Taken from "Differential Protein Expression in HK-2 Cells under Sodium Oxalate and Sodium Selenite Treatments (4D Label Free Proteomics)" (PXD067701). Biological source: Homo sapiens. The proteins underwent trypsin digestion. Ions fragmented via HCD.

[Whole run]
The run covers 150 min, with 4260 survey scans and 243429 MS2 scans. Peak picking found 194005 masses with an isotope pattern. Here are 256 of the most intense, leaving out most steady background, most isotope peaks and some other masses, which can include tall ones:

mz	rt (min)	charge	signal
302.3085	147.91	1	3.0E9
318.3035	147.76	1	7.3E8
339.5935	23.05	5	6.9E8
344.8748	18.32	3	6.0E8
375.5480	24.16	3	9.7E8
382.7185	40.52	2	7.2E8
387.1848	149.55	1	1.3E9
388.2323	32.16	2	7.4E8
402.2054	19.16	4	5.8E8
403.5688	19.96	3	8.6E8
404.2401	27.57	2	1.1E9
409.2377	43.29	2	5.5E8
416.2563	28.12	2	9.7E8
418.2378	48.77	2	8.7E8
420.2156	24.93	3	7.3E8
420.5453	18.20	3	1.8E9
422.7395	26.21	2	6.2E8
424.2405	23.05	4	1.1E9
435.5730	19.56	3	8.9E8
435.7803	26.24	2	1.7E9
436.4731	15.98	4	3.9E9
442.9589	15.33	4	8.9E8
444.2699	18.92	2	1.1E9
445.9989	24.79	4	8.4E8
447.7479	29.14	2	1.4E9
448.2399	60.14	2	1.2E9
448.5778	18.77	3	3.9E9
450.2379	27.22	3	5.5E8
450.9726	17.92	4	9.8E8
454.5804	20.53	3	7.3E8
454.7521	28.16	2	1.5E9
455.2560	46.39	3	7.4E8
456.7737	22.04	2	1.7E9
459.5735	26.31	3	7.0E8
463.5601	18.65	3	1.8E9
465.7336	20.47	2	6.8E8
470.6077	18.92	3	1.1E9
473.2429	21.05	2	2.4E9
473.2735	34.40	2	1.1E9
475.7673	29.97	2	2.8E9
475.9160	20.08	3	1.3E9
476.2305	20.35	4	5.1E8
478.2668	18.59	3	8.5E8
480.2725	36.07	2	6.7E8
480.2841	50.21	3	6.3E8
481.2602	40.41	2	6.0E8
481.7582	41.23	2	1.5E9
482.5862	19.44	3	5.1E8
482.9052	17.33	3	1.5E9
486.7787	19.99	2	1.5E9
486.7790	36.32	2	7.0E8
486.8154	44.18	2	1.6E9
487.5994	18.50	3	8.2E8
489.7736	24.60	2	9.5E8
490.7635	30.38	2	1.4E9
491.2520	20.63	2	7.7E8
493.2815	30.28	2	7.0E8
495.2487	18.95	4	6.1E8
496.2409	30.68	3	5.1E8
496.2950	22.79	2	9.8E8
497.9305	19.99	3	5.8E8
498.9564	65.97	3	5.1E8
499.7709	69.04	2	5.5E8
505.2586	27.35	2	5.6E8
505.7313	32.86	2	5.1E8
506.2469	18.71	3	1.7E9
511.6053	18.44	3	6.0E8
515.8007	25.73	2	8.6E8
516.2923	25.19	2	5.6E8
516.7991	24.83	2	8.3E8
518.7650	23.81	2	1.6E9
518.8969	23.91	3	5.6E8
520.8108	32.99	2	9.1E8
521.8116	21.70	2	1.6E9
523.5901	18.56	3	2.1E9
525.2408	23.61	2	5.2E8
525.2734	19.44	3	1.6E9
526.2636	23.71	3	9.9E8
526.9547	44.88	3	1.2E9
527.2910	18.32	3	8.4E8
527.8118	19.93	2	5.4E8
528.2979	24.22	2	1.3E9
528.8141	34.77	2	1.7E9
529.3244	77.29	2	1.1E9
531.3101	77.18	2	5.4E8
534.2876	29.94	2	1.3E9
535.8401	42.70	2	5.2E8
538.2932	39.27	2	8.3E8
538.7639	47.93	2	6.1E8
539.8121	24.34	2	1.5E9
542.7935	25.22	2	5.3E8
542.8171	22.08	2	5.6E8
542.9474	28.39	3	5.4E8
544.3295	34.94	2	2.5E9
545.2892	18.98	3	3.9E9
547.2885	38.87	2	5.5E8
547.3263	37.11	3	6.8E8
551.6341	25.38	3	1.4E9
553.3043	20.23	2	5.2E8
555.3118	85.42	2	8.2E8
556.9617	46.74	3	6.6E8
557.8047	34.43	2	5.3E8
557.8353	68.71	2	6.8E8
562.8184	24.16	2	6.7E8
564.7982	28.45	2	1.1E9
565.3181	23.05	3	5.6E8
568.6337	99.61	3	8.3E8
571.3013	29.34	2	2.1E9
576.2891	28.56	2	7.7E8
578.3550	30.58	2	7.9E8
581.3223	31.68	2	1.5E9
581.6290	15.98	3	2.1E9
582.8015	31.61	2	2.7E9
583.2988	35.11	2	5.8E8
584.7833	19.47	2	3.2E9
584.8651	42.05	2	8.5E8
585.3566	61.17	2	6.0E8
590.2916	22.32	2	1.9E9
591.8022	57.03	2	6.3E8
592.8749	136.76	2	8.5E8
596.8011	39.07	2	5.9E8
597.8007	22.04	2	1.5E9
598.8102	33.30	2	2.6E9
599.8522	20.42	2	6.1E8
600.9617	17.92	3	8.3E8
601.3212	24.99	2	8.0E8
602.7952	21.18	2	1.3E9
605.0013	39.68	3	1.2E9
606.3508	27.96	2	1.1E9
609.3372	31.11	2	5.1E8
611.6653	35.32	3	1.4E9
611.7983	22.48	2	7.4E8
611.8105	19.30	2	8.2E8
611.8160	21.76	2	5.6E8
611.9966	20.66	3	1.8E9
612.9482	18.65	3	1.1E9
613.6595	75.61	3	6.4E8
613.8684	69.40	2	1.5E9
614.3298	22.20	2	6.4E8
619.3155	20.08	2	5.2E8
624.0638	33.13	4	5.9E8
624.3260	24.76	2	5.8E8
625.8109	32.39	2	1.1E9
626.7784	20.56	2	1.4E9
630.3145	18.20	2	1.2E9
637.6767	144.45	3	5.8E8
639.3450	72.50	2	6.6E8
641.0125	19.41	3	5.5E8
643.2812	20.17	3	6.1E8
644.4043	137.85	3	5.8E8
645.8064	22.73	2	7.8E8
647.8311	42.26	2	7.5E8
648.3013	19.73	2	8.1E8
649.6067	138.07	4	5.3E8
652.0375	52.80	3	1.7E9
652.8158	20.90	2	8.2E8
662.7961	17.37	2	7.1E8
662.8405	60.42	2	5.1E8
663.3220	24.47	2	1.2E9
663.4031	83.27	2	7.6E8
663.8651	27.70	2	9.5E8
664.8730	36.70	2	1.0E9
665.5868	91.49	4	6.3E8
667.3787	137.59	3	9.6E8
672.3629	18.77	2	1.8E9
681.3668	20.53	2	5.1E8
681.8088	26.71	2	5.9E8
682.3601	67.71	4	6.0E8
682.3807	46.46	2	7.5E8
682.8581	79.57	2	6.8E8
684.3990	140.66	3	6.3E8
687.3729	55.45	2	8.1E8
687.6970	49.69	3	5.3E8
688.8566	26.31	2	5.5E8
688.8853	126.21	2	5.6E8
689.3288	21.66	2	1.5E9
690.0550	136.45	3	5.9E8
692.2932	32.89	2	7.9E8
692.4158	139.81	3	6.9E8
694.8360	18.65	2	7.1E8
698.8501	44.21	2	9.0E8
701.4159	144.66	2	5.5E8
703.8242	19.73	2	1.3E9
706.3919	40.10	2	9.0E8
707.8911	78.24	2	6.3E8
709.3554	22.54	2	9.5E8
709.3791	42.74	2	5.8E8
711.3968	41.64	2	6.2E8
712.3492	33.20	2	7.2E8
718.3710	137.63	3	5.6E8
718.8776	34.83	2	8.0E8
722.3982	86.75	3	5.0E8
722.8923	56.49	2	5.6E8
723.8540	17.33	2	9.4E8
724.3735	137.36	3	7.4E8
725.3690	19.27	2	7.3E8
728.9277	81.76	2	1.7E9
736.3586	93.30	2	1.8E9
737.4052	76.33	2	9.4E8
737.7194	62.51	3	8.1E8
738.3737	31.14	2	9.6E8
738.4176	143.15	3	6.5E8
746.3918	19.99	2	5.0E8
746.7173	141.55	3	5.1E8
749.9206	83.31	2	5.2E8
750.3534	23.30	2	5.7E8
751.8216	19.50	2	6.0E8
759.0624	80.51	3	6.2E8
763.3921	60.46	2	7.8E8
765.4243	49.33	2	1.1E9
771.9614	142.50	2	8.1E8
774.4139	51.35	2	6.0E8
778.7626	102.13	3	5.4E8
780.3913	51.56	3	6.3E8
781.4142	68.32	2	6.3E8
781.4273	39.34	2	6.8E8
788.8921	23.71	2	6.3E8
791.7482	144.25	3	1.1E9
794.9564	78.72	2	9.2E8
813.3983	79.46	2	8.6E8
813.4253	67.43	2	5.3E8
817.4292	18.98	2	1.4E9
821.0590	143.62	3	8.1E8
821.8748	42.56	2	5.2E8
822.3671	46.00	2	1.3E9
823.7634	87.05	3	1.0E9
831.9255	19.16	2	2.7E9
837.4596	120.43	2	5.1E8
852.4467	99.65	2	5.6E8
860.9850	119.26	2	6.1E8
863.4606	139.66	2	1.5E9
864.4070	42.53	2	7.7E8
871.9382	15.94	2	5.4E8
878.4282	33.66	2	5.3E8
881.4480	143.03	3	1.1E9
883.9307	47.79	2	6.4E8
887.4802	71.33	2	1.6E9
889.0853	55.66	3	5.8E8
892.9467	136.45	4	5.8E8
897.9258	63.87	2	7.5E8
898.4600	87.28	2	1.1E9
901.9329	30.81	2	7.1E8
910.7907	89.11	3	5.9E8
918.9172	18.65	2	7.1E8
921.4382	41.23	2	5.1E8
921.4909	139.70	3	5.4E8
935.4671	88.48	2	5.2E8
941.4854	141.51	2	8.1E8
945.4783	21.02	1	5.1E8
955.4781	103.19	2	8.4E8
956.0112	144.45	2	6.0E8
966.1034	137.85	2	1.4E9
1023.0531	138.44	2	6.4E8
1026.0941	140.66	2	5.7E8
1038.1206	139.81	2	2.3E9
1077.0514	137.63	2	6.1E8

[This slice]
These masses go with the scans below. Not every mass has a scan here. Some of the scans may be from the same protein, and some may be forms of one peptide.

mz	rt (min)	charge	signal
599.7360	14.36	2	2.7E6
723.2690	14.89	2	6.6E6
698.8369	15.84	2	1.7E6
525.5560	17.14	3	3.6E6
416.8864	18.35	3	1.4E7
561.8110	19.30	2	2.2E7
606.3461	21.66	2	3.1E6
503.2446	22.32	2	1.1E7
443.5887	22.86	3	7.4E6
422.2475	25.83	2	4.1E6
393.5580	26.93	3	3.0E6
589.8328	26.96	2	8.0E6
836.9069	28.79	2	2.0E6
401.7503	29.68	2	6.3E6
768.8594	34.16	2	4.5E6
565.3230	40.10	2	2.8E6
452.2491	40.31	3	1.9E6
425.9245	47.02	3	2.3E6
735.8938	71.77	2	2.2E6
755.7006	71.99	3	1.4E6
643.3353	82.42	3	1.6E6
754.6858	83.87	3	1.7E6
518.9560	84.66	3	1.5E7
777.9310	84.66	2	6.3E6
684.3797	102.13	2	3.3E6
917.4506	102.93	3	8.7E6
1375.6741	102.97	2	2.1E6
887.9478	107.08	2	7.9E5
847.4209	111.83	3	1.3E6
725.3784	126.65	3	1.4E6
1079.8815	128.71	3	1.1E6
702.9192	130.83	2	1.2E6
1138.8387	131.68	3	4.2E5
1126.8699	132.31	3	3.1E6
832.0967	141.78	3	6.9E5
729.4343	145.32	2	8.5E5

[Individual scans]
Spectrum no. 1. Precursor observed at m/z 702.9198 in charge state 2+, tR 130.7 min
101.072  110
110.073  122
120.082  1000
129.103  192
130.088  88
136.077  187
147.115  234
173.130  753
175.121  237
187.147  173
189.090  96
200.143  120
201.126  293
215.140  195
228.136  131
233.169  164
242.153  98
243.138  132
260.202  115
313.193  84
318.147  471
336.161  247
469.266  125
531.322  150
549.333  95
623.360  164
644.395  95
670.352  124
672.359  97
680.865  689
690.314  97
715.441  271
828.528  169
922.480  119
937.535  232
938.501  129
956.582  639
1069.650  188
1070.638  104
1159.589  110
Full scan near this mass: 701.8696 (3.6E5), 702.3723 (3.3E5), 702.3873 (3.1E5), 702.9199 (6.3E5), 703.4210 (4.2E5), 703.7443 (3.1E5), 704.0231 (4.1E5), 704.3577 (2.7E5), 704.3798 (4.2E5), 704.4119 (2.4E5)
First choice: TSFIGAIAIGDLVK (confidence 99%)
Marked peaks: {"120.082": "immonium F", "956.582": "y10", "318.147": "b3-H2O", "715.441": "y7", "336.161": "b3", "147.115": "y1", "129.103": "y1-H2O", "1069.650": "y11", "828.528": "y8", "531.322": "y5", "242.153": "int IGA", "672.359": "b7-H2O", "189.090": "b2", "644.395": "y6", "130.088": "y1-NH3"}

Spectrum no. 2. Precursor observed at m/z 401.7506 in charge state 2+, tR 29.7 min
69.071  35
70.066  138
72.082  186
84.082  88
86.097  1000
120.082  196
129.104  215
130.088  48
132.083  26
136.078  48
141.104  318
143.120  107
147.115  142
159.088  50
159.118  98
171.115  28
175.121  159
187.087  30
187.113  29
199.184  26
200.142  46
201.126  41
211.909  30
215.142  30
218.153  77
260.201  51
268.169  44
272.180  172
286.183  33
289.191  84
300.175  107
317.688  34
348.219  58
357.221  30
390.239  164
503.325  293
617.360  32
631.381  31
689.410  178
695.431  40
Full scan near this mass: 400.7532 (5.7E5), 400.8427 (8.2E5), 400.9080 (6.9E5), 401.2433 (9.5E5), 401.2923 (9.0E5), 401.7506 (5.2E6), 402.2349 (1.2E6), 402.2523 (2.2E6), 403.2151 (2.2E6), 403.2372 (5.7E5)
First choice: IWITAAK (confidence 99%)
Marked peaks: {"86.097": "immonium L/I", "503.325": "y5", "129.104": "y1-H2O", "689.410": "y6", "272.180": "a2", "390.239": "y4", "147.115": "y1", "300.175": "b2", "84.082": "immonium K-NH3", "289.191": "y3", "218.153": "y2", "130.088": "y1-NH3", "200.142": "y2-H2O", "201.126": "y2-NH3", "215.142": "int IT", "357.221": "int ITAA", "187.113": "y4-NH3 2+"}

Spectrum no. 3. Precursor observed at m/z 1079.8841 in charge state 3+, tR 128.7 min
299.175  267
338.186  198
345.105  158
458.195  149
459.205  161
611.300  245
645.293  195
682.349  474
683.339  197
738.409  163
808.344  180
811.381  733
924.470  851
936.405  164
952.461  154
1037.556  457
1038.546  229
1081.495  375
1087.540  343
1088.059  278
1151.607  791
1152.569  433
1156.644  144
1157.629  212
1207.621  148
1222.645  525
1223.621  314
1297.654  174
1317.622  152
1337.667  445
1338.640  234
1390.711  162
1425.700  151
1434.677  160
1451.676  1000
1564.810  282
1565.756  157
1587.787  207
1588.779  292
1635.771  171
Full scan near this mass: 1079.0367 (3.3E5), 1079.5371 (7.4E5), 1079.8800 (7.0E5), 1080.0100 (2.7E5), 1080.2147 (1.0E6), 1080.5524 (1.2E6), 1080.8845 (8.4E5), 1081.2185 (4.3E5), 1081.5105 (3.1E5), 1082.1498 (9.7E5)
First choice: GQIC(+57.02)WYQKPGVGLDAINDANLLEAC(+57.02)IYR (confidence 99%)
Marked peaks: {"1451.676": "y12", "924.470": "y7", "1151.607": "y9", "811.381": "y6", "1222.645": "y10", "682.349": "y5", "1037.556": "y8", "1337.667": "y11", "1087.540": "y20 2+", "1564.810": "y13", "299.175": "b3", "611.300": "y4", "338.186": "y2", "645.293": "b5", "808.344": "b6", "936.405": "b7", "459.205": "b4", "1434.677": "y12-NH3", "952.461": "y17-NH3 2+", "1317.622": "b11"}

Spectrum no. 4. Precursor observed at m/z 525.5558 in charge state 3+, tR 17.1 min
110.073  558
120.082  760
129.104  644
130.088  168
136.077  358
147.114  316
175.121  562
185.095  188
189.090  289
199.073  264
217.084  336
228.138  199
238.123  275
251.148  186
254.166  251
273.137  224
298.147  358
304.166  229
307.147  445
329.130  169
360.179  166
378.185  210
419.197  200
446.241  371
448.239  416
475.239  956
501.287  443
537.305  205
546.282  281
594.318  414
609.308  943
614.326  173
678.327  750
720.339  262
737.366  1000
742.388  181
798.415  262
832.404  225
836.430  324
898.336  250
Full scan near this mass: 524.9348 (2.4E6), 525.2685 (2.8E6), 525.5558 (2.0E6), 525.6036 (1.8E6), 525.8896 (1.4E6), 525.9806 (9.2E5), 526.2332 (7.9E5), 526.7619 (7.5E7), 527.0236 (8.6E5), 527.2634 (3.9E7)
First choice: NWNHC(+57.02)GEMAPAC(+57.02)K (confidence 90%)
Marked peaks: {"475.239": "y4", "129.104": "y1-H2O", "110.073": "immonium H", "307.147": "y2", "147.114": "y1", "546.282": "y5", "238.123": "y4 2+", "898.336": "b7", "273.137": "a2", "378.185": "y3", "329.130": "int PAC(+57.02)", "130.088": "y1-NH3"}

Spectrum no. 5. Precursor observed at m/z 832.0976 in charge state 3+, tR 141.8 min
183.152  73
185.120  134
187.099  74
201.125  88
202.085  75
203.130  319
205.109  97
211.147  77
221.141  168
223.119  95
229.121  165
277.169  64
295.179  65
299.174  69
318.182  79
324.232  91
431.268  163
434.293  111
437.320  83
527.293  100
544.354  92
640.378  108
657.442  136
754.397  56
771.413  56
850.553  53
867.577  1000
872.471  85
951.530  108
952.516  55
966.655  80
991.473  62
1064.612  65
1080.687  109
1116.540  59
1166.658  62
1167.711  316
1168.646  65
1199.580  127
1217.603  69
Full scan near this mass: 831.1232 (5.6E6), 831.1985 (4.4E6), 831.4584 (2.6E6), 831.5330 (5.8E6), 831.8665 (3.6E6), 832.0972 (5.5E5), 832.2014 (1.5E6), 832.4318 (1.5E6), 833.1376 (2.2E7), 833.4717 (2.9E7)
First choice: GIVLC(+57.02)GDEEGNVWLYDVSNILK as its M+1 isotope (confidence 60%); something else (confidence 40%)
Marked peaks: {"951.530": "y8", "1064.612": "y9", "771.413": "y7-NH3"}

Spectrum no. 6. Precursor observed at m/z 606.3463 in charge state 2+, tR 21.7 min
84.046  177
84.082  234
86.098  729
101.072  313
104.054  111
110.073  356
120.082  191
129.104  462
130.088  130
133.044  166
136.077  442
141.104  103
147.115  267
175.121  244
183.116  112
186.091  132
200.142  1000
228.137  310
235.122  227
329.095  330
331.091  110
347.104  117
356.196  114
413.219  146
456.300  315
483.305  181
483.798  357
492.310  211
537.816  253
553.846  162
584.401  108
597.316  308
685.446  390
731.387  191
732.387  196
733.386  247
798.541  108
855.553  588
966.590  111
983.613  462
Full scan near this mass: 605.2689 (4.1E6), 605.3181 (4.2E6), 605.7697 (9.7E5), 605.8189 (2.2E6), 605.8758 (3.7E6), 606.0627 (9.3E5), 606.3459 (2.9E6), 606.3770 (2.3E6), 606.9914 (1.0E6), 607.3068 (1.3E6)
First choice: unknown

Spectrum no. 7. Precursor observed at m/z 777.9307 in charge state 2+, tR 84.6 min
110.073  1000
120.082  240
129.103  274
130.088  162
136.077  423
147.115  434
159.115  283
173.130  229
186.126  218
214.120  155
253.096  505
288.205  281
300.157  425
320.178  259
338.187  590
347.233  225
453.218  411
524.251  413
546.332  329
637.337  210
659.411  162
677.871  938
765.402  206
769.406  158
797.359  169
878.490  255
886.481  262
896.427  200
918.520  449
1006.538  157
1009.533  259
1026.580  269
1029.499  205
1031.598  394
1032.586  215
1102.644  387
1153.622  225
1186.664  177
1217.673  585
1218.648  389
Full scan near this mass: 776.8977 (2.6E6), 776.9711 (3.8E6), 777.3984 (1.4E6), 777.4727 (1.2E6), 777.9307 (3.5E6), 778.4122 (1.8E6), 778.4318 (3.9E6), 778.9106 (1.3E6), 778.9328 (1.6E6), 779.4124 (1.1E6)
First choice: SLHDALC(+57.02)VLAQTVK (confidence 99%)
Marked peaks: {"110.073": "immonium H", "677.871": "y12 2+", "338.187": "b3", "1217.673": "y11", "253.096": "int HD", "918.520": "y8", "147.115": "y1", "300.157": "int DAL", "524.251": "b5", "453.218": "b4", "1031.598": "y9", "1102.644": "y10", "546.332": "y5", "129.103": "y1-H2O", "320.178": "b3-H2O", "1009.533": "b9", "173.130": "a2", "347.233": "y3", "637.337": "b6", "130.088": "y1-NH3", "659.411": "y6"}

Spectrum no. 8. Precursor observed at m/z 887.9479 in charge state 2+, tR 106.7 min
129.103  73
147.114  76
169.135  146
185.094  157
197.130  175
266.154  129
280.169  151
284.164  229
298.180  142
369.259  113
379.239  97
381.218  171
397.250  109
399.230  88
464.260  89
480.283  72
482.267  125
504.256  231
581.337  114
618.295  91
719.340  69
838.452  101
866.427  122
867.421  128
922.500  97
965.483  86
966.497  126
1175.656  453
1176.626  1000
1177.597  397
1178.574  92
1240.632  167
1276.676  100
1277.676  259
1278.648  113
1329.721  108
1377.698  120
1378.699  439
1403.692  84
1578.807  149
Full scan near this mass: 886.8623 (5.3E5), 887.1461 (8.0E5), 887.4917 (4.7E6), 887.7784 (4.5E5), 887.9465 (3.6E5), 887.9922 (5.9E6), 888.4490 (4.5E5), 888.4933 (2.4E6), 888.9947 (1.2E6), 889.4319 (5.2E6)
First choice: VGNTYGNFSLATMFPR (confidence 60%); something else (confidence 40%)
Marked peaks: {"1240.632": "y11", "922.500": "y8", "1403.692": "y12", "129.103": "a2"}

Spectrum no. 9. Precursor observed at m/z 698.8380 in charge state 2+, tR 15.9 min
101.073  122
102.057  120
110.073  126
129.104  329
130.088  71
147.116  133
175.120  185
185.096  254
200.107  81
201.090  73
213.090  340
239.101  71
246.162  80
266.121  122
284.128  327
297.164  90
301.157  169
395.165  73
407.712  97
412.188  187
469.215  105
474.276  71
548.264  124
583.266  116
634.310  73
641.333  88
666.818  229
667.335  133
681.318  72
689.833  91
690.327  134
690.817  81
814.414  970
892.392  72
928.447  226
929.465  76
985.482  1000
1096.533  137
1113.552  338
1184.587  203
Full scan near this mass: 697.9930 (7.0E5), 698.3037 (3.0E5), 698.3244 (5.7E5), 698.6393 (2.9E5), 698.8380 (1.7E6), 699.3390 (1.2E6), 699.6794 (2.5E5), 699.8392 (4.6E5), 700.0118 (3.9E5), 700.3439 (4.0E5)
First choice: DPAQGNPNEEVAR (confidence 99%)
Marked peaks: {"985.482": "y9", "814.414": "y7", "213.090": "b2", "1113.552": "y10", "284.128": "b3", "185.096": "a2", "928.447": "y8", "1184.587": "y11", "412.188": "b4", "175.120": "y1", "690.327": "precursor-NH3 2+", "548.264": "y10-H2O 2+", "101.073": "immonium Q", "266.121": "b3-H2O", "102.057": "immonium E", "469.215": "b5", "407.712": "y7 2+", "689.833": "precursor-H2O 2+", "200.107": "int AQ", "246.162": "y2", "395.165": "b4-NH3", "474.276": "y4"}

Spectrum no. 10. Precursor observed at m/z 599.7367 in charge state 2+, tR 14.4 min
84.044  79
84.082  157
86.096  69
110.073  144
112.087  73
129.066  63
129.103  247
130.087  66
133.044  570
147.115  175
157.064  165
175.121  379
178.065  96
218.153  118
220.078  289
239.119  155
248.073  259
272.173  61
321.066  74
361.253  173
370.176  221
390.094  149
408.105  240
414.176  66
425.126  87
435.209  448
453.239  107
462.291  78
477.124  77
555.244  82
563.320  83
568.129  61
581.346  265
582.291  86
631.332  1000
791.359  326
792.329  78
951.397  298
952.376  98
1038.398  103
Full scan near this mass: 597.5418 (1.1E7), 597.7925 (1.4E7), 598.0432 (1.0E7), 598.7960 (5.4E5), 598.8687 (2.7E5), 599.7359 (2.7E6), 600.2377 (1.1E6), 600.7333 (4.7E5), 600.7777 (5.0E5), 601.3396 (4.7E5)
First choice: C(+57.02)SC(+57.02)C(+57.02)PVGC(+57.02)AK (confidence 99%)
Marked peaks: {"631.332": "y6", "133.044": "a1", "435.209": "y4", "791.359": "y7", "951.397": "y8", "220.078": "a2", "248.073": "b2", "129.103": "y1-H2O", "408.105": "b3", "147.115": "y1", "84.082": "immonium K-NH3", "390.094": "b3-H2O", "218.153": "y2", "130.087": "y1-NH3"}

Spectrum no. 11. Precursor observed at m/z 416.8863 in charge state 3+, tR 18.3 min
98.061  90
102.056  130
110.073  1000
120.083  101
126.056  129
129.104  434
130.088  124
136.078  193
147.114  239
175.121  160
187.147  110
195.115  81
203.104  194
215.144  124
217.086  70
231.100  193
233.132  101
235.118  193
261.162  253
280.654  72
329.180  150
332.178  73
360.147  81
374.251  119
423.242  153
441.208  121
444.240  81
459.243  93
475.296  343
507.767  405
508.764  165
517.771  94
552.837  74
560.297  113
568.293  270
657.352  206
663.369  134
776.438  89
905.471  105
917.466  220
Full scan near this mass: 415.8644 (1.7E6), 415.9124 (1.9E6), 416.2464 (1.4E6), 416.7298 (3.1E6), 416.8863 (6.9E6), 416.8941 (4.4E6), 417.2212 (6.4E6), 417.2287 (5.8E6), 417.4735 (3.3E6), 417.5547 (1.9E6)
First choice: HPPPYPHFTR (confidence 99%)
Marked peaks: {"110.073": "immonium H", "507.767": "y8 2+", "917.466": "y7", "657.352": "y5", "235.118": "b2", "136.078": "immonium Y", "175.121": "y1", "423.242": "y3", "329.180": "y5 2+", "560.297": "y4", "120.083": "immonium F", "459.243": "y7 2+", "195.115": "int PP", "332.178": "b3", "280.654": "y4 2+"}

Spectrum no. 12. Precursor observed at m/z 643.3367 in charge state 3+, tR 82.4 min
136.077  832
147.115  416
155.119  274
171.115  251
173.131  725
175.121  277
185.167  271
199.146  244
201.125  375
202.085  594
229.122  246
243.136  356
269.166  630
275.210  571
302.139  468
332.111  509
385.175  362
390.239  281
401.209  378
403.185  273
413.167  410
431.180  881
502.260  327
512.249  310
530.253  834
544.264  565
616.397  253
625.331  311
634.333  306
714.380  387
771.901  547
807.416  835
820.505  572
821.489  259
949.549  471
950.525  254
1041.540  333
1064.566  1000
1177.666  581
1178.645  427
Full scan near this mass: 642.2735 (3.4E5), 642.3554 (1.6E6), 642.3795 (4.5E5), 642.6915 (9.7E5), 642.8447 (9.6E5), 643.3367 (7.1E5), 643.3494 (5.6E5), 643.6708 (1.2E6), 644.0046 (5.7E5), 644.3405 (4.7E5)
First choice: GGSLADSYLDEGFLLDKK (confidence 99%)
Marked peaks: {"1064.566": "y9", "807.416": "y14 2+", "136.077": "immonium Y", "173.131": "int SL-CO", "202.085": "b3", "1177.666": "y10", "820.505": "y7", "275.210": "y2", "771.901": "y13 2+", "949.549": "y8", "147.115": "y1", "714.380": "y12 2+", "201.125": "int SL", "390.239": "y3", "229.122": "int LD"}

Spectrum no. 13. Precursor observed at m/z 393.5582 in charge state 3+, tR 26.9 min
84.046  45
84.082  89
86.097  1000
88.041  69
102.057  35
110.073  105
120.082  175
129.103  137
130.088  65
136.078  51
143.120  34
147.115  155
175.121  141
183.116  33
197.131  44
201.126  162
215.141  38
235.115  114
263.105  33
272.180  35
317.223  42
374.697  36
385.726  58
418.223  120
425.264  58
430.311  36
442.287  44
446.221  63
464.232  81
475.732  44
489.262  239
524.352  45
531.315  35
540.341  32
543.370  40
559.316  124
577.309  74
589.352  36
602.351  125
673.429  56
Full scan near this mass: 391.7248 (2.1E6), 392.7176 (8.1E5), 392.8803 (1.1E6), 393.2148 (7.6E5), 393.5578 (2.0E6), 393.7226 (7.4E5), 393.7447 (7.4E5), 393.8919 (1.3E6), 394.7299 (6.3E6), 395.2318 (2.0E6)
First choice: HPQTIIAGWR (confidence 99%)
Marked peaks: {"86.097": "immonium L/I", "489.262": "y4", "175.121": "y1", "602.351": "y5", "418.223": "y3", "235.115": "b2", "110.073": "immonium H", "464.232": "b4", "577.309": "b5", "446.221": "b4-H2O", "84.046": "immonium Q-NH3", "197.131": "int TI-H2O", "215.141": "int TI"}

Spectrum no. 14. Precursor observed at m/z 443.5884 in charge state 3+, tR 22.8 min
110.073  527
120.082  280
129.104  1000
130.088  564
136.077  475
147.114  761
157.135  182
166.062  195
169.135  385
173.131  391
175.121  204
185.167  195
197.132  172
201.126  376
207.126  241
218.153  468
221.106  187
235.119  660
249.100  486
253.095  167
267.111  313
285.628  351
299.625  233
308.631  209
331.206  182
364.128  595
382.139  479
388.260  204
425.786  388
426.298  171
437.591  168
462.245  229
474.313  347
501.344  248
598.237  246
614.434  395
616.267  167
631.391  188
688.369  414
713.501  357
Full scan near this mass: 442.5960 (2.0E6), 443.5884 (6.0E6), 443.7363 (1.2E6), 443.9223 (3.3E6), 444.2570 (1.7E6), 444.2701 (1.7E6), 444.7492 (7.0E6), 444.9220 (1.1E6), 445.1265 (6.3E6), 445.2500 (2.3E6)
First choice: EHDPHVLLAVAK (confidence 99%)
Marked peaks: {"129.104": "y1-H2O", "147.114": "y1", "364.128": "b3-H2O", "130.088": "y1-NH3", "110.073": "immonium H", "249.100": "b2-H2O", "382.139": "b3", "218.153": "y2", "614.434": "y6", "425.786": "y8 2+", "201.126": "y2-NH3", "713.501": "y7", "474.313": "y9 2+", "267.111": "b2", "501.344": "y5", "598.237": "b5-H2O", "299.625": "b5-H2O 2+", "462.245": "b8-H2O 2+", "308.631": "b5 2+", "388.260": "y4", "253.095": "int HD"}

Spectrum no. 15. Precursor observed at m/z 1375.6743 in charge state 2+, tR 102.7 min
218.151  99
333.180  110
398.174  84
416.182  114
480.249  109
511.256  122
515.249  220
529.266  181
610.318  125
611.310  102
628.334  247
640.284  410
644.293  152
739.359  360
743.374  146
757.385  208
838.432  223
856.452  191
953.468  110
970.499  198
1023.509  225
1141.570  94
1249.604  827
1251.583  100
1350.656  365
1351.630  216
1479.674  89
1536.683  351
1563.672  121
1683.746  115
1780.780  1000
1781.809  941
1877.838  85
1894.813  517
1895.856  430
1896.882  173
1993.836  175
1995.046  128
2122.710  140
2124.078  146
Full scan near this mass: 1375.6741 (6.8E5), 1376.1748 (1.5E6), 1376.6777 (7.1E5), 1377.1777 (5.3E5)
First choice: IDATQVEVNPFGETPEGQVVC(+57.02)FDAK (confidence 99%)
Marked peaks: {"1249.604": "y11", "1895.856": "b18-NH3", "640.284": "y5", "1350.656": "y12", "739.359": "b7-H2O", "1536.683": "y14", "628.334": "b6", "1023.509": "y9", "838.432": "b8-H2O", "757.385": "b7", "970.499": "b9", "856.452": "b8", "529.266": "b5", "610.318": "b6-H2O", "511.256": "b5-H2O", "1683.746": "y15", "416.182": "int DATQ", "953.468": "b9-NH3", "333.180": "y3", "480.249": "y4", "611.310": "b6-NH3", "218.151": "y2", "1479.674": "y13", "1877.838": "y17-NH3"}

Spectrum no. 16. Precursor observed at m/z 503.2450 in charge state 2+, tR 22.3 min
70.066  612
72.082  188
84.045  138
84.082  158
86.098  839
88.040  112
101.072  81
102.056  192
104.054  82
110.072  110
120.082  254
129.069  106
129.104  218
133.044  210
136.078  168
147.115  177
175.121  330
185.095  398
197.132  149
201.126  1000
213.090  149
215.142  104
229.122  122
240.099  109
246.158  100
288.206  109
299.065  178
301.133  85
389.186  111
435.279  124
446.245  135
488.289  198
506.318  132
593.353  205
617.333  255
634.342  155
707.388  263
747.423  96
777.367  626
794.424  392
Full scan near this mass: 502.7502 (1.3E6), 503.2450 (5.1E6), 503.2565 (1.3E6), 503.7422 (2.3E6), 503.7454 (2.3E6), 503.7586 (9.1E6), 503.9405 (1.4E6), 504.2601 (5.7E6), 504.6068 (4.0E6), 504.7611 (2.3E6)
First choice: DLC(+57.02)EEALR (confidence 99%)
Marked peaks: {"201.126": "a2", "86.098": "immonium L/I", "777.367": "y6", "175.121": "y1", "617.333": "y5", "133.044": "immonium C(cam)", "488.289": "y4", "102.056": "immonium E", "84.045": "immonium E-H2O", "229.122": "b2", "88.040": "a1", "389.186": "y6 2+", "288.206": "y2"}

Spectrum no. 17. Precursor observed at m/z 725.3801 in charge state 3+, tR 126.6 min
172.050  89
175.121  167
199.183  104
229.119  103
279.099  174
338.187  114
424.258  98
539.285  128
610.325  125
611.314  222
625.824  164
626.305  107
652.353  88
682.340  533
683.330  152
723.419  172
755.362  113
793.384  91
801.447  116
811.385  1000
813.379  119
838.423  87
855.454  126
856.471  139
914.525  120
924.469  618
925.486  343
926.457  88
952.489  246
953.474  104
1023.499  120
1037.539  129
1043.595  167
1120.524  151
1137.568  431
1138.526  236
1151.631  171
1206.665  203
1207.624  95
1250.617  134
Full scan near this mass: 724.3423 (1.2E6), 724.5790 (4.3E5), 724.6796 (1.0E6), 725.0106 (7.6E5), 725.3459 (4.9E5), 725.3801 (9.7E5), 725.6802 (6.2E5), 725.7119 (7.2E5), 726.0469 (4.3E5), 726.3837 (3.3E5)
Relative to scan 3, this peptide measures about 1063.51 Da lighter. Shared peaks include scan 3's y2, y4, y5, y6, y7 and y8.
First choice: PGVGLDAINDANLLEAC(+57.02)IYR (confidence 99%)
Marked peaks: {"811.385": "y6", "924.469": "y7", "682.340": "y5", "1137.568": "b12", "952.489": "b10", "611.314": "y4", "723.419": "b8", "175.121": "y1", "1120.524": "b12-NH3", "1250.617": "b13", "1037.539": "y8", "539.285": "b6", "610.325": "b7", "1023.499": "b11", "338.187": "y2", "229.119": "int LD", "424.258": "b5", "793.384": "y6-H2O"}

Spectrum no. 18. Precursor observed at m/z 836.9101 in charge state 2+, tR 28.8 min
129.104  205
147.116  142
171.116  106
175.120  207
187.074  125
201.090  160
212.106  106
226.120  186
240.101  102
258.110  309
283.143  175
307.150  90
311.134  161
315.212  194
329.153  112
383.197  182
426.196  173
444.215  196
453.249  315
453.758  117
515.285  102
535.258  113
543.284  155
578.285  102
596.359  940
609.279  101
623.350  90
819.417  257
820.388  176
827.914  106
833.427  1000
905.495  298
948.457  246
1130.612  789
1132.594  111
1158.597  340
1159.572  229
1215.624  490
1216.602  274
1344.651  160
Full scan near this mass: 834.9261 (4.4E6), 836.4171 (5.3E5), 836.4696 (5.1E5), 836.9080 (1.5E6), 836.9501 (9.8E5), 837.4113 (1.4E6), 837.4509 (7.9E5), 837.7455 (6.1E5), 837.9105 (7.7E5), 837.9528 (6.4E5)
First choice: EGAAEGPLDPSGYNPAK (confidence 90%)
Marked peaks: {"833.427": "y8", "1215.624": "y12", "1158.597": "y11", "258.110": "b3", "948.457": "y9", "129.104": "y1-H2O", "383.197": "int GPLD", "283.143": "int NPA", "1344.651": "y13", "147.116": "y1", "187.074": "b2", "329.153": "b4", "240.101": "b3-H2O"}
Probably mixed in: AVESGVPQPPDPPVQR (2+), giving b2 171.116, y1 175.120, b5 444.215, b6 543.284, y5 596.359, y8 905.495, y10 1130.612

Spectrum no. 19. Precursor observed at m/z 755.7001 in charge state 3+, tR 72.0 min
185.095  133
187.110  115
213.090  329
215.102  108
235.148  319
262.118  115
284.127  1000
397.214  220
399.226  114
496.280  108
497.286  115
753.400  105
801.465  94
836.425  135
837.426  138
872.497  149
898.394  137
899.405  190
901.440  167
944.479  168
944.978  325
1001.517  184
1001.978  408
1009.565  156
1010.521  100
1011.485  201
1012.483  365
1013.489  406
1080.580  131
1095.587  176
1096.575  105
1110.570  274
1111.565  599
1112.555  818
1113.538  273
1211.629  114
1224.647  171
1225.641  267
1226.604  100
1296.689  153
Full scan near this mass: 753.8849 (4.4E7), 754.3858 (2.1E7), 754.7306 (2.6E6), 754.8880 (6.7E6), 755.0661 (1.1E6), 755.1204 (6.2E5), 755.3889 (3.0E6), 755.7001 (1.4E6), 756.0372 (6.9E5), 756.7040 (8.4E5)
First choice: VYGGGC(+57.02)SEMLMAHAVTQLANR (confidence 90%)
Marked peaks: {"1001.978": "y19 2+", "235.148": "a2", "1009.565": "y9", "872.497": "y8", "836.425": "y15 2+", "1080.580": "y10", "1211.629": "y11", "496.280": "y9-H2O 2+", "801.465": "y7"}

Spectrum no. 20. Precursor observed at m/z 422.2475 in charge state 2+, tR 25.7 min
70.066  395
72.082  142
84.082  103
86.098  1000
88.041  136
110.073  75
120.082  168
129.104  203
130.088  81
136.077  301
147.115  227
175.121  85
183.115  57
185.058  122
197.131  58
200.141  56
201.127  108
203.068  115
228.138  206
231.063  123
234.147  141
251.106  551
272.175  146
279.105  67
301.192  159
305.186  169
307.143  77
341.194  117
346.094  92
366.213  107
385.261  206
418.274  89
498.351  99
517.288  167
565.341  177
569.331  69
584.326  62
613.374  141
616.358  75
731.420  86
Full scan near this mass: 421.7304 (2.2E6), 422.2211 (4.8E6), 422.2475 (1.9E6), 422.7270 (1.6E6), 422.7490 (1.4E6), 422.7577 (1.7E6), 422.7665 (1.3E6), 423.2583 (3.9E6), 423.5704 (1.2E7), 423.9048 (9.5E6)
First choice: LNVPLC(+57.02)K (confidence 75%); something else (confidence 25%)
Marked peaks: {"86.098": "immonium L/I", "70.066": "immonium P", "147.115": "y1", "228.138": "b2", "129.104": "y1-H2O", "517.288": "y4", "72.082": "immonium V", "84.082": "immonium K-NH3", "130.088": "y1-NH3", "616.358": "y5", "200.141": "a2"}

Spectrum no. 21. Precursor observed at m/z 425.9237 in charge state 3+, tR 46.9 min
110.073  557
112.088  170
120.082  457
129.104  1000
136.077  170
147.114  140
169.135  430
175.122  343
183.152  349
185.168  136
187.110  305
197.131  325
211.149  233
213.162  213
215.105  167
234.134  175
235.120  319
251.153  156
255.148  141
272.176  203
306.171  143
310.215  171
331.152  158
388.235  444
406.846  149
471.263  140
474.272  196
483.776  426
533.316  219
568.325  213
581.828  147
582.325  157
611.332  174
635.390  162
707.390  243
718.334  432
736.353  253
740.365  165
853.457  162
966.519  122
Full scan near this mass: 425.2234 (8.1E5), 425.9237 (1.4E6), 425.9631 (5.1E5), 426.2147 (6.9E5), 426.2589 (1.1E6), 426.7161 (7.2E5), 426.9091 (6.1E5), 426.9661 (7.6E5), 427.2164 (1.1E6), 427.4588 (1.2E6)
First choice: IPVLLEHGLER (confidence 99%)
Marked peaks: {"110.073": "immonium H", "483.776": "y8 2+", "183.152": "a2", "175.122": "y1", "211.149": "b2", "533.316": "y9 2+", "474.272": "y4", "611.332": "y5", "310.215": "b3", "112.088": "immonium R-NH3", "740.365": "y6", "853.457": "y7", "582.325": "y10 2+ isotope", "581.828": "y10 2+", "306.171": "y5 2+", "966.519": "y8"}

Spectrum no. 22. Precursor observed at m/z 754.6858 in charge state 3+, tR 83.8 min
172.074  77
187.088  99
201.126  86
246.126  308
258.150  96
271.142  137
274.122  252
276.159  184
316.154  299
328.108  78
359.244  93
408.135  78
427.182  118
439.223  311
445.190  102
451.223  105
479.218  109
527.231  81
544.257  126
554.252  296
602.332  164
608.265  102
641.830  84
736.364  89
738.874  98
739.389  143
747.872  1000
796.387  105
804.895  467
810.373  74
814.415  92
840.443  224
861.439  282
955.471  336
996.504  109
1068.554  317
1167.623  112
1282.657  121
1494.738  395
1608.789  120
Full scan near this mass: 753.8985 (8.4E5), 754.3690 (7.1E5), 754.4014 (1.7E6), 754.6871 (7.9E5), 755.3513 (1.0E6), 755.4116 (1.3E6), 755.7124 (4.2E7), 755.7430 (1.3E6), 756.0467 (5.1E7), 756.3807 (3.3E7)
First choice: C(+57.02)IQMWFDPAQGNPNEEVAR (confidence 60%); something else (confidence 40%)
Marked peaks: {"246.126": "a2", "274.122": "b2", "796.387": "y7-H2O", "814.415": "y7"}

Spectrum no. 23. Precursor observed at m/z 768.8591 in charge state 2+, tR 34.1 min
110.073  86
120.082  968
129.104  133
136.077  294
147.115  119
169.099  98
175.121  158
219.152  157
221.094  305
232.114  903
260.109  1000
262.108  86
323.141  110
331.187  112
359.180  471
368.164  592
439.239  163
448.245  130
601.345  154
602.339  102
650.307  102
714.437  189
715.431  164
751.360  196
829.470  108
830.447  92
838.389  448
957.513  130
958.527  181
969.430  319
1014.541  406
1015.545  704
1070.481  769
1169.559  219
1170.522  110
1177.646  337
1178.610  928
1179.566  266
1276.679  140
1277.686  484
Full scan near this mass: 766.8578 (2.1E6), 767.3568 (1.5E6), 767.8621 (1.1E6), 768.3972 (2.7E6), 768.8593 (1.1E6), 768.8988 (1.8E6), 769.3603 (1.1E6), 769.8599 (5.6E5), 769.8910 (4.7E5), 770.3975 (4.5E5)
First choice: YGFVTMSTSDEATK (confidence 99%)
Marked peaks: {"120.082": "immonium F", "1070.481": "y10", "368.164": "b3", "838.389": "y8", "969.430": "y9", "221.094": "b2", "136.077": "immonium Y", "1169.559": "y11", "751.360": "y7", "129.104": "y1-H2O", "448.245": "y4", "147.115": "y1", "650.307": "y6"}

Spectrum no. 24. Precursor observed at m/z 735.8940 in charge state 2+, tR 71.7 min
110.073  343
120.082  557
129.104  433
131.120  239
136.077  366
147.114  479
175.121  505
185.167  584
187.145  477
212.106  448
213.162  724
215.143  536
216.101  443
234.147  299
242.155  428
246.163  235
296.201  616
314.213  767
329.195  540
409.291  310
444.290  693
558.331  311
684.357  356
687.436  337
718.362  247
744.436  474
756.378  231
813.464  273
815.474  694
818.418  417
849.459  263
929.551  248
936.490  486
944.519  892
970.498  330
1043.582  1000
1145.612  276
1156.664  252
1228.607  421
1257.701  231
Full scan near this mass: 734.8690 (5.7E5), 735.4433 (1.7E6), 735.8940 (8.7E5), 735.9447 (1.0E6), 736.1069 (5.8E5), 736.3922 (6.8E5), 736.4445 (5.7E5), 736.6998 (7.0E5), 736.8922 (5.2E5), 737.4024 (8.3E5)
First choice: NPNSEEIWLAAVK (confidence 65%); something else (confidence 35%)
Marked peaks: {"147.114": "y1", "212.106": "b2", "129.104": "y1-H2O", "1145.612": "y10", "929.551": "y8"}

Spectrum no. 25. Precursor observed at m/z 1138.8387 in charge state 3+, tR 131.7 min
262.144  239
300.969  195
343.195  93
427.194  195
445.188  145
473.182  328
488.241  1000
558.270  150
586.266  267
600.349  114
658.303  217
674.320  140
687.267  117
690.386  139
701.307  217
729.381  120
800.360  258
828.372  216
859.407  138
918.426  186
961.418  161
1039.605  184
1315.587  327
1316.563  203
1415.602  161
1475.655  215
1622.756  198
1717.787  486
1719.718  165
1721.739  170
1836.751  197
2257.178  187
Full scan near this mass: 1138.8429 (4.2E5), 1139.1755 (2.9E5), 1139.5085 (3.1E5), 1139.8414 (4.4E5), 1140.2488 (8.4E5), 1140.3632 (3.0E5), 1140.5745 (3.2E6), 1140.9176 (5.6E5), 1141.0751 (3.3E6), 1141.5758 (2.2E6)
First choice: GDYHIDVC(+57.02)INDYLDVFC(+57.02)PHYEDSVPEDK (confidence 90%)
Marked peaks: {"488.241": "y4", "473.182": "b4", "1315.587": "y11", "586.266": "b5", "800.360": "b7", "262.144": "y2", "658.303": "y11 2+", "701.307": "b6", "1836.751": "y15", "918.426": "y8", "1721.739": "y14", "961.418": "b16-H2O 2+", "558.270": "a5", "445.188": "a4"}

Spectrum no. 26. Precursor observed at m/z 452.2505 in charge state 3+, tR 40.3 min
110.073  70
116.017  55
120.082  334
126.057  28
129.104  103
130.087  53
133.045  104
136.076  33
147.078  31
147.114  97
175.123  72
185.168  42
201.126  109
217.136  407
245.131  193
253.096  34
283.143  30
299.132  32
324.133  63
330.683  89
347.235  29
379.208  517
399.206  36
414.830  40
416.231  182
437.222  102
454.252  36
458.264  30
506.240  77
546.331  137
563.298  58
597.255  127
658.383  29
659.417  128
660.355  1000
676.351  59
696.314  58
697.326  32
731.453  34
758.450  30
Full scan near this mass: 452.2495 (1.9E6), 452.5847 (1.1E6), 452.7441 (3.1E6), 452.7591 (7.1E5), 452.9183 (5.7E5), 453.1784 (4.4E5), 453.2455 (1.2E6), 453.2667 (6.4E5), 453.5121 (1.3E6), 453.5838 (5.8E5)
Against scan 7, the neutral mass is about 200.12 Da lighter. Shared peaks include scan 7's y1, y3, y5 and y6. Shifted by that mass: scan 7's b4 to 253.096 (b2 here), b5 to 324.133 (b3 here), b6 to 437.222 (b4 here).
First choice: HDALC(+57.02)VLAQTVK (confidence 99%)
Marked peaks: {"546.331": "y5", "659.417": "y6", "597.255": "b5", "133.045": "immonium C(cam)", "129.104": "y1-H2O", "437.222": "b4", "147.114": "y1", "110.073": "immonium H", "324.133": "b3", "696.314": "b6", "130.087": "y1-NH3", "253.096": "b2", "299.132": "b5 2+", "458.264": "y4-NH3", "347.235": "y3"}

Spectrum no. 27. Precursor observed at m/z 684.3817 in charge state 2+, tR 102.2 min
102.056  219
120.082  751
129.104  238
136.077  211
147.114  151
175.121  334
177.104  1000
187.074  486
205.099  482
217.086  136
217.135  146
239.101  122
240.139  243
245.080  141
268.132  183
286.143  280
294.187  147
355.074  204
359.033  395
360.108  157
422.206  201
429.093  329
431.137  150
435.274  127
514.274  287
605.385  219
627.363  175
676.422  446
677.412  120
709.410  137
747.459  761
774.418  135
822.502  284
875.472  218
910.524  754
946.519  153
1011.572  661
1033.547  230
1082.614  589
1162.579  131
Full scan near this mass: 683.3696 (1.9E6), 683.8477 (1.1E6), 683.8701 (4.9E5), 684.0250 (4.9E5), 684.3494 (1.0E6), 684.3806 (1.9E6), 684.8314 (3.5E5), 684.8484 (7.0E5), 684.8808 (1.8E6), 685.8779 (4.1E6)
First choice: EGVATYAAAVLFR (confidence 99%)
Marked peaks: {"747.459": "y7", "910.524": "y8", "120.082": "immonium F", "1011.572": "y9", "1082.614": "y10", "187.074": "b2", "676.422": "y6", "175.121": "y1", "286.143": "b3", "102.056": "a1", "605.385": "y5", "136.077": "immonium Y", "268.132": "b3-H2O", "435.274": "y3"}

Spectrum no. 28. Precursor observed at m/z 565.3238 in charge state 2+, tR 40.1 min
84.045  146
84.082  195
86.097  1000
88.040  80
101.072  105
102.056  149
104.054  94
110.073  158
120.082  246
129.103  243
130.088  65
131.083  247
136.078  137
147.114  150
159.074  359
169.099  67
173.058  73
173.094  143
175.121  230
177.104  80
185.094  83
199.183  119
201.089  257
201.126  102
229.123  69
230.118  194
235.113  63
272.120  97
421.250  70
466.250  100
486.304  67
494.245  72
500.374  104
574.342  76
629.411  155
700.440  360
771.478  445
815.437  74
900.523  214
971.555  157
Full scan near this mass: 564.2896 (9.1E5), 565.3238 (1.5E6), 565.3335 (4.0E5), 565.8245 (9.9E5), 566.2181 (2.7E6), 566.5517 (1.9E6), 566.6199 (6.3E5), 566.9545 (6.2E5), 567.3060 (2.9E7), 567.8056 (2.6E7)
First choice: SAAEAAEVILR (confidence 99%)
Marked peaks: {"86.097": "immonium L/I", "771.478": "y7", "700.440": "y6", "159.074": "b2", "201.089": "int AE", "131.083": "a2", "175.121": "y1", "900.523": "y8", "230.118": "b3", "971.555": "y9", "629.411": "y5", "102.056": "immonium E", "84.045": "immonium E-H2O", "173.094": "int AE-CO"}

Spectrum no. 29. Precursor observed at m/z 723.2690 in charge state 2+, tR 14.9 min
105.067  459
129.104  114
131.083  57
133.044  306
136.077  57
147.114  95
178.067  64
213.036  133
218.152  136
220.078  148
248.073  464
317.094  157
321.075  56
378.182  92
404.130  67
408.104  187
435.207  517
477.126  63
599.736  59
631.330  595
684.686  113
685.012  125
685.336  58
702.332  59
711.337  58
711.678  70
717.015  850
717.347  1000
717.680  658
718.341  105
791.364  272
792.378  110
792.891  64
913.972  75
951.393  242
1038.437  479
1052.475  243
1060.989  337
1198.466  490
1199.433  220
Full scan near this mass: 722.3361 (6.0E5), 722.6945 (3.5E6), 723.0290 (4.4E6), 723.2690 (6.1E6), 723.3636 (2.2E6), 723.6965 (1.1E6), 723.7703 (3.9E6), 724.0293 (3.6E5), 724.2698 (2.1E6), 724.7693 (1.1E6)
Relative to scan 10, the neutral mass is about 247.06 Da heavier. Recurring here: scan 10's y1, y2, y4, y6, y7 and y8.
First choice: SC(+57.02)C(+57.02)SC(+57.02)C(+57.02)PVGC(+57.02)AK (confidence 99%)
Marked peaks: {"631.330": "y6", "435.207": "y4", "1198.466": "y10", "1038.437": "y9", "248.073": "b2", "133.044": "immonium C(cam)", "791.364": "y7", "951.393": "y8", "408.104": "b3", "220.078": "a2", "218.152": "y2", "129.104": "y1-H2O", "147.114": "y1", "378.182": "y3", "477.126": "b4-H2O", "599.736": "y10 2+"}

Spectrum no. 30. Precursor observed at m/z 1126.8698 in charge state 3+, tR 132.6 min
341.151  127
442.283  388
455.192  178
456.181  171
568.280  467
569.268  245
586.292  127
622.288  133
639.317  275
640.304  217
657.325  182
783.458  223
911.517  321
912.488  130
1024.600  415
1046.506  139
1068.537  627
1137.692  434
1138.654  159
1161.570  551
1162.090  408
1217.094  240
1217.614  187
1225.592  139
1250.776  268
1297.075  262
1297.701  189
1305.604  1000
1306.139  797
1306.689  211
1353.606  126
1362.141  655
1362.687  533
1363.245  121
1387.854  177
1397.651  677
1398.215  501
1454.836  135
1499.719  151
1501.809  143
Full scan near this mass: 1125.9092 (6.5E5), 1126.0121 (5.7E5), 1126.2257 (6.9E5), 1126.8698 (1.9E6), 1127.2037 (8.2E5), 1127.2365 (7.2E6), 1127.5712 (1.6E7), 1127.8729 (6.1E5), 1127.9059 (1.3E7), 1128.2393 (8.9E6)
First choice: no reliable match

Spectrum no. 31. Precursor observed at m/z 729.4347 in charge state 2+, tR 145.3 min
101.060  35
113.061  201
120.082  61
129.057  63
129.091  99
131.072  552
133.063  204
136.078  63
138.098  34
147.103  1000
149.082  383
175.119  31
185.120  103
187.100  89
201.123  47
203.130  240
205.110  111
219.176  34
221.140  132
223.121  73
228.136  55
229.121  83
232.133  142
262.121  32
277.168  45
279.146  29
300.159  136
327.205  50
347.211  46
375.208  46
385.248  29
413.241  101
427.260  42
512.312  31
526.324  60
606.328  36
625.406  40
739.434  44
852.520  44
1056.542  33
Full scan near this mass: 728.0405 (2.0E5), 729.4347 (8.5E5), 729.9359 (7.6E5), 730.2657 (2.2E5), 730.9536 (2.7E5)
First choice: VEAILVNIFGGIVN (confidence 99%)
Marked peaks: {"133.063": "y1", "232.133": "y2", "300.159": "b3", "413.241": "b4", "229.121": "b2", "120.082": "immonium F", "526.324": "b5", "228.136": "int GGI", "327.205": "y3-H2O", "201.123": "a2", "375.208": "int NIF", "852.520": "b8", "739.434": "b7", "427.260": "int EAIL", "625.406": "b6", "606.328": "y6", "262.121": "int FGG", "385.248": "a4"}

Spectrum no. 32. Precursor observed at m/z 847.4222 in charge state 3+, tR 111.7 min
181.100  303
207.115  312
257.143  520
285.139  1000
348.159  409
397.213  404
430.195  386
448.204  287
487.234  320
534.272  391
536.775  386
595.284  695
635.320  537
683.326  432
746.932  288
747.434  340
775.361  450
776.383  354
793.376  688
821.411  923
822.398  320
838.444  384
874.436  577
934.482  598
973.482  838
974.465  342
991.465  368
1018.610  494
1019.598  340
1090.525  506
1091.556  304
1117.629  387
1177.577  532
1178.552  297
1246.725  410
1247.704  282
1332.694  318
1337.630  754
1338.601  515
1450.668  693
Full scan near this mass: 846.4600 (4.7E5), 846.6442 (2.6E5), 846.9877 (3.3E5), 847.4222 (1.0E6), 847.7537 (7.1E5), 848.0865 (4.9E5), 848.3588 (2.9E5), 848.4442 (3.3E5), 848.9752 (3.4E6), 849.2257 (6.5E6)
First choice: HFYFPTPTVLC(+57.02)NEIWTHSYK (confidence 99%)
Marked peaks: {"285.139": "b2", "821.411": "y6", "973.482": "y16 2+", "1337.630": "y10", "1450.668": "y11", "793.376": "b6", "934.482": "y7", "874.436": "y14 2+", "635.320": "y5", "1177.577": "y9", "257.143": "a2", "1090.525": "b9", "775.361": "b6-H2O", "397.213": "y3", "534.272": "y4", "536.775": "b9-H2O 2+", "430.195": "b3-H2O", "991.465": "b8", "487.234": "b8-H2O 2+", "448.204": "b3"}

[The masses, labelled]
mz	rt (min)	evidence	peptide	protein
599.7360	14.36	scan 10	C(+57.02)SC(+57.02)C(+57.02)PVGC(+57.02)AK	MT2A (or a close relative)
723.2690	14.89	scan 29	SC(+57.02)C(+57.02)SC(+57.02)C(+57.02)PVGC(+57.02)AK	MT2A (or a close relative)
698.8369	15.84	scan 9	DPAQGNPNEEVAR	FOLR1
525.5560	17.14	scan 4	NWNHC(+57.02)GEMAPAC(+57.02)K	FOLR1
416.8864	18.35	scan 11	HPPPYPHFTR	SAFB2
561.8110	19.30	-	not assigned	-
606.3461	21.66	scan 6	not assigned	-
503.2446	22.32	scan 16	DLC(+57.02)EEALR	PRPF6
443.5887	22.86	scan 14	EHDPHVLLAVAK	PRPF6
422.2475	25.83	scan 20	LNVPLC(+57.02)K (uncertain)	FOLR1 (or a close relative), if the peptide is right
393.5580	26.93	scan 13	HPQTIIAGWR	CCT2
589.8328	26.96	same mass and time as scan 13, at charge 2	HPQTIIAGWR	CCT2
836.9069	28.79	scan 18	EGAAEGPLDPSGYNPAK	LIG1
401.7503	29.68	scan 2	IWITAAK	PRPF6
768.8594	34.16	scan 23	YGFVTMSTSDEATK	SAFB2
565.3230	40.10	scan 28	SAAEAAEVILR	CCT2
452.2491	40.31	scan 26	HDALC(+57.02)VLAQTVK	CCT2
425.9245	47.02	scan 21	IPVLLEHGLER	LIG1
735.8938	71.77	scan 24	NPNSEEIWLAAVK (uncertain)	PRPF6, if the peptide is right
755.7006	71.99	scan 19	VYGGGC(+57.02)SEMLMAHAVTQLANR	CCT2
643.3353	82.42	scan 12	GGSLADSYLDEGFLLDKK	CCT2
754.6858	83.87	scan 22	C(+57.02)IQMWFDPAQGNPNEEVAR (uncertain)	FOLR1, if the peptide is right
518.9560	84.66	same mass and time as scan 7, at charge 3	SLHDALC(+57.02)VLAQTVK	CCT2
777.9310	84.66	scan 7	SLHDALC(+57.02)VLAQTVK	CCT2
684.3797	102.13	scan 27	EGVATYAAAVLFR	CTNNB1
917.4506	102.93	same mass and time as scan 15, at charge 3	IDATQVEVNPFGETPEGQVVC(+57.02)FDAK	SUCLG2
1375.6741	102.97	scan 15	IDATQVEVNPFGETPEGQVVC(+57.02)FDAK	SUCLG2
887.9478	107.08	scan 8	VGNTYGNFSLATMFPR (uncertain)	UBXN4, if the peptide is right
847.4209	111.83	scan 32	HFYFPTPTVLC(+57.02)NEIWTHSYK	FOLR1
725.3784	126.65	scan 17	PGVGLDAINDANLLEAC(+57.02)IYR	FDPS
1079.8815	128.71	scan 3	GQIC(+57.02)WYQKPGVGLDAINDANLLEAC(+57.02)IYR	FDPS
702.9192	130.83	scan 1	TSFIGAIAIGDLVK	CCT2
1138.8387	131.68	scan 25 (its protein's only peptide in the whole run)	GDYHIDVC(+57.02)INDYLDVFC(+57.02)PHYEDSVPEDK	EFNA5 (rests on one peptide)
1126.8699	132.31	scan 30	not assigned	-
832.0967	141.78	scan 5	GIVLC(+57.02)GDEEGNVWLYDVSNILK as its M+1 isotope (uncertain)	LRWD1, if the peptide is right
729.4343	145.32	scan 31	VEAILVNIFGGIVN	SUCLG2

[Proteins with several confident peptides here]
- Scans 1, 7, 12, 13, 19, 26 and 28: 7 peptides of T-complex protein 1 subunit beta (CCT2, P78371). These scans cover residues 27-40, 122-131, 206-223, 389-402, 407-427 and 506-516 of its 535 residues.
- Scans 2, 14 and 16: 3 peptides of Pre-mRNA-processing factor 6 (PRPF6, O94906). These scans cover residues 466-472, 696-703 and 838-849 of its 941 residues. Scan 24 may belong here too.
- Scans 3 and 17: 2 peptides of Farnesyl pyrophosphate synthase (FDPS, P14324). These scans cover residues 180-207 of its 419 residues.
- Scans 4, 9 and 32: 3 peptides of Folate receptor alpha (FOLR1, P15328). These scans cover residues 85-97, 179-198 and 215-227 of its 257 residues. Scans 20 and 22 may belong here too.
- Scans 10 and 29: 2 peptides of Metallothionein-2 (MT2A, P02795). These scans cover residues 32-43 of its 61 residues. Each could also come from a close relative.
- Scans 11 and 23: 2 peptides of Scaffold attachment factor B2 (SAFB2, Q14151). These scans cover residues 450-463 and 942-951 of its 953 residues.
- Scans 15 and 31: 2 peptides of Succinate--CoA ligase [GDP-forming] subunit beta, mitochondrial (SUCLG2, Q96I99). These scans cover residues 235-259 and 355-368 of its 432 residues.
- Scans 18 and 21: 2 peptides of DNA ligase 1 (LIG1, P18858). These scans cover residues 254-270 and 517-527 of its 919 residues.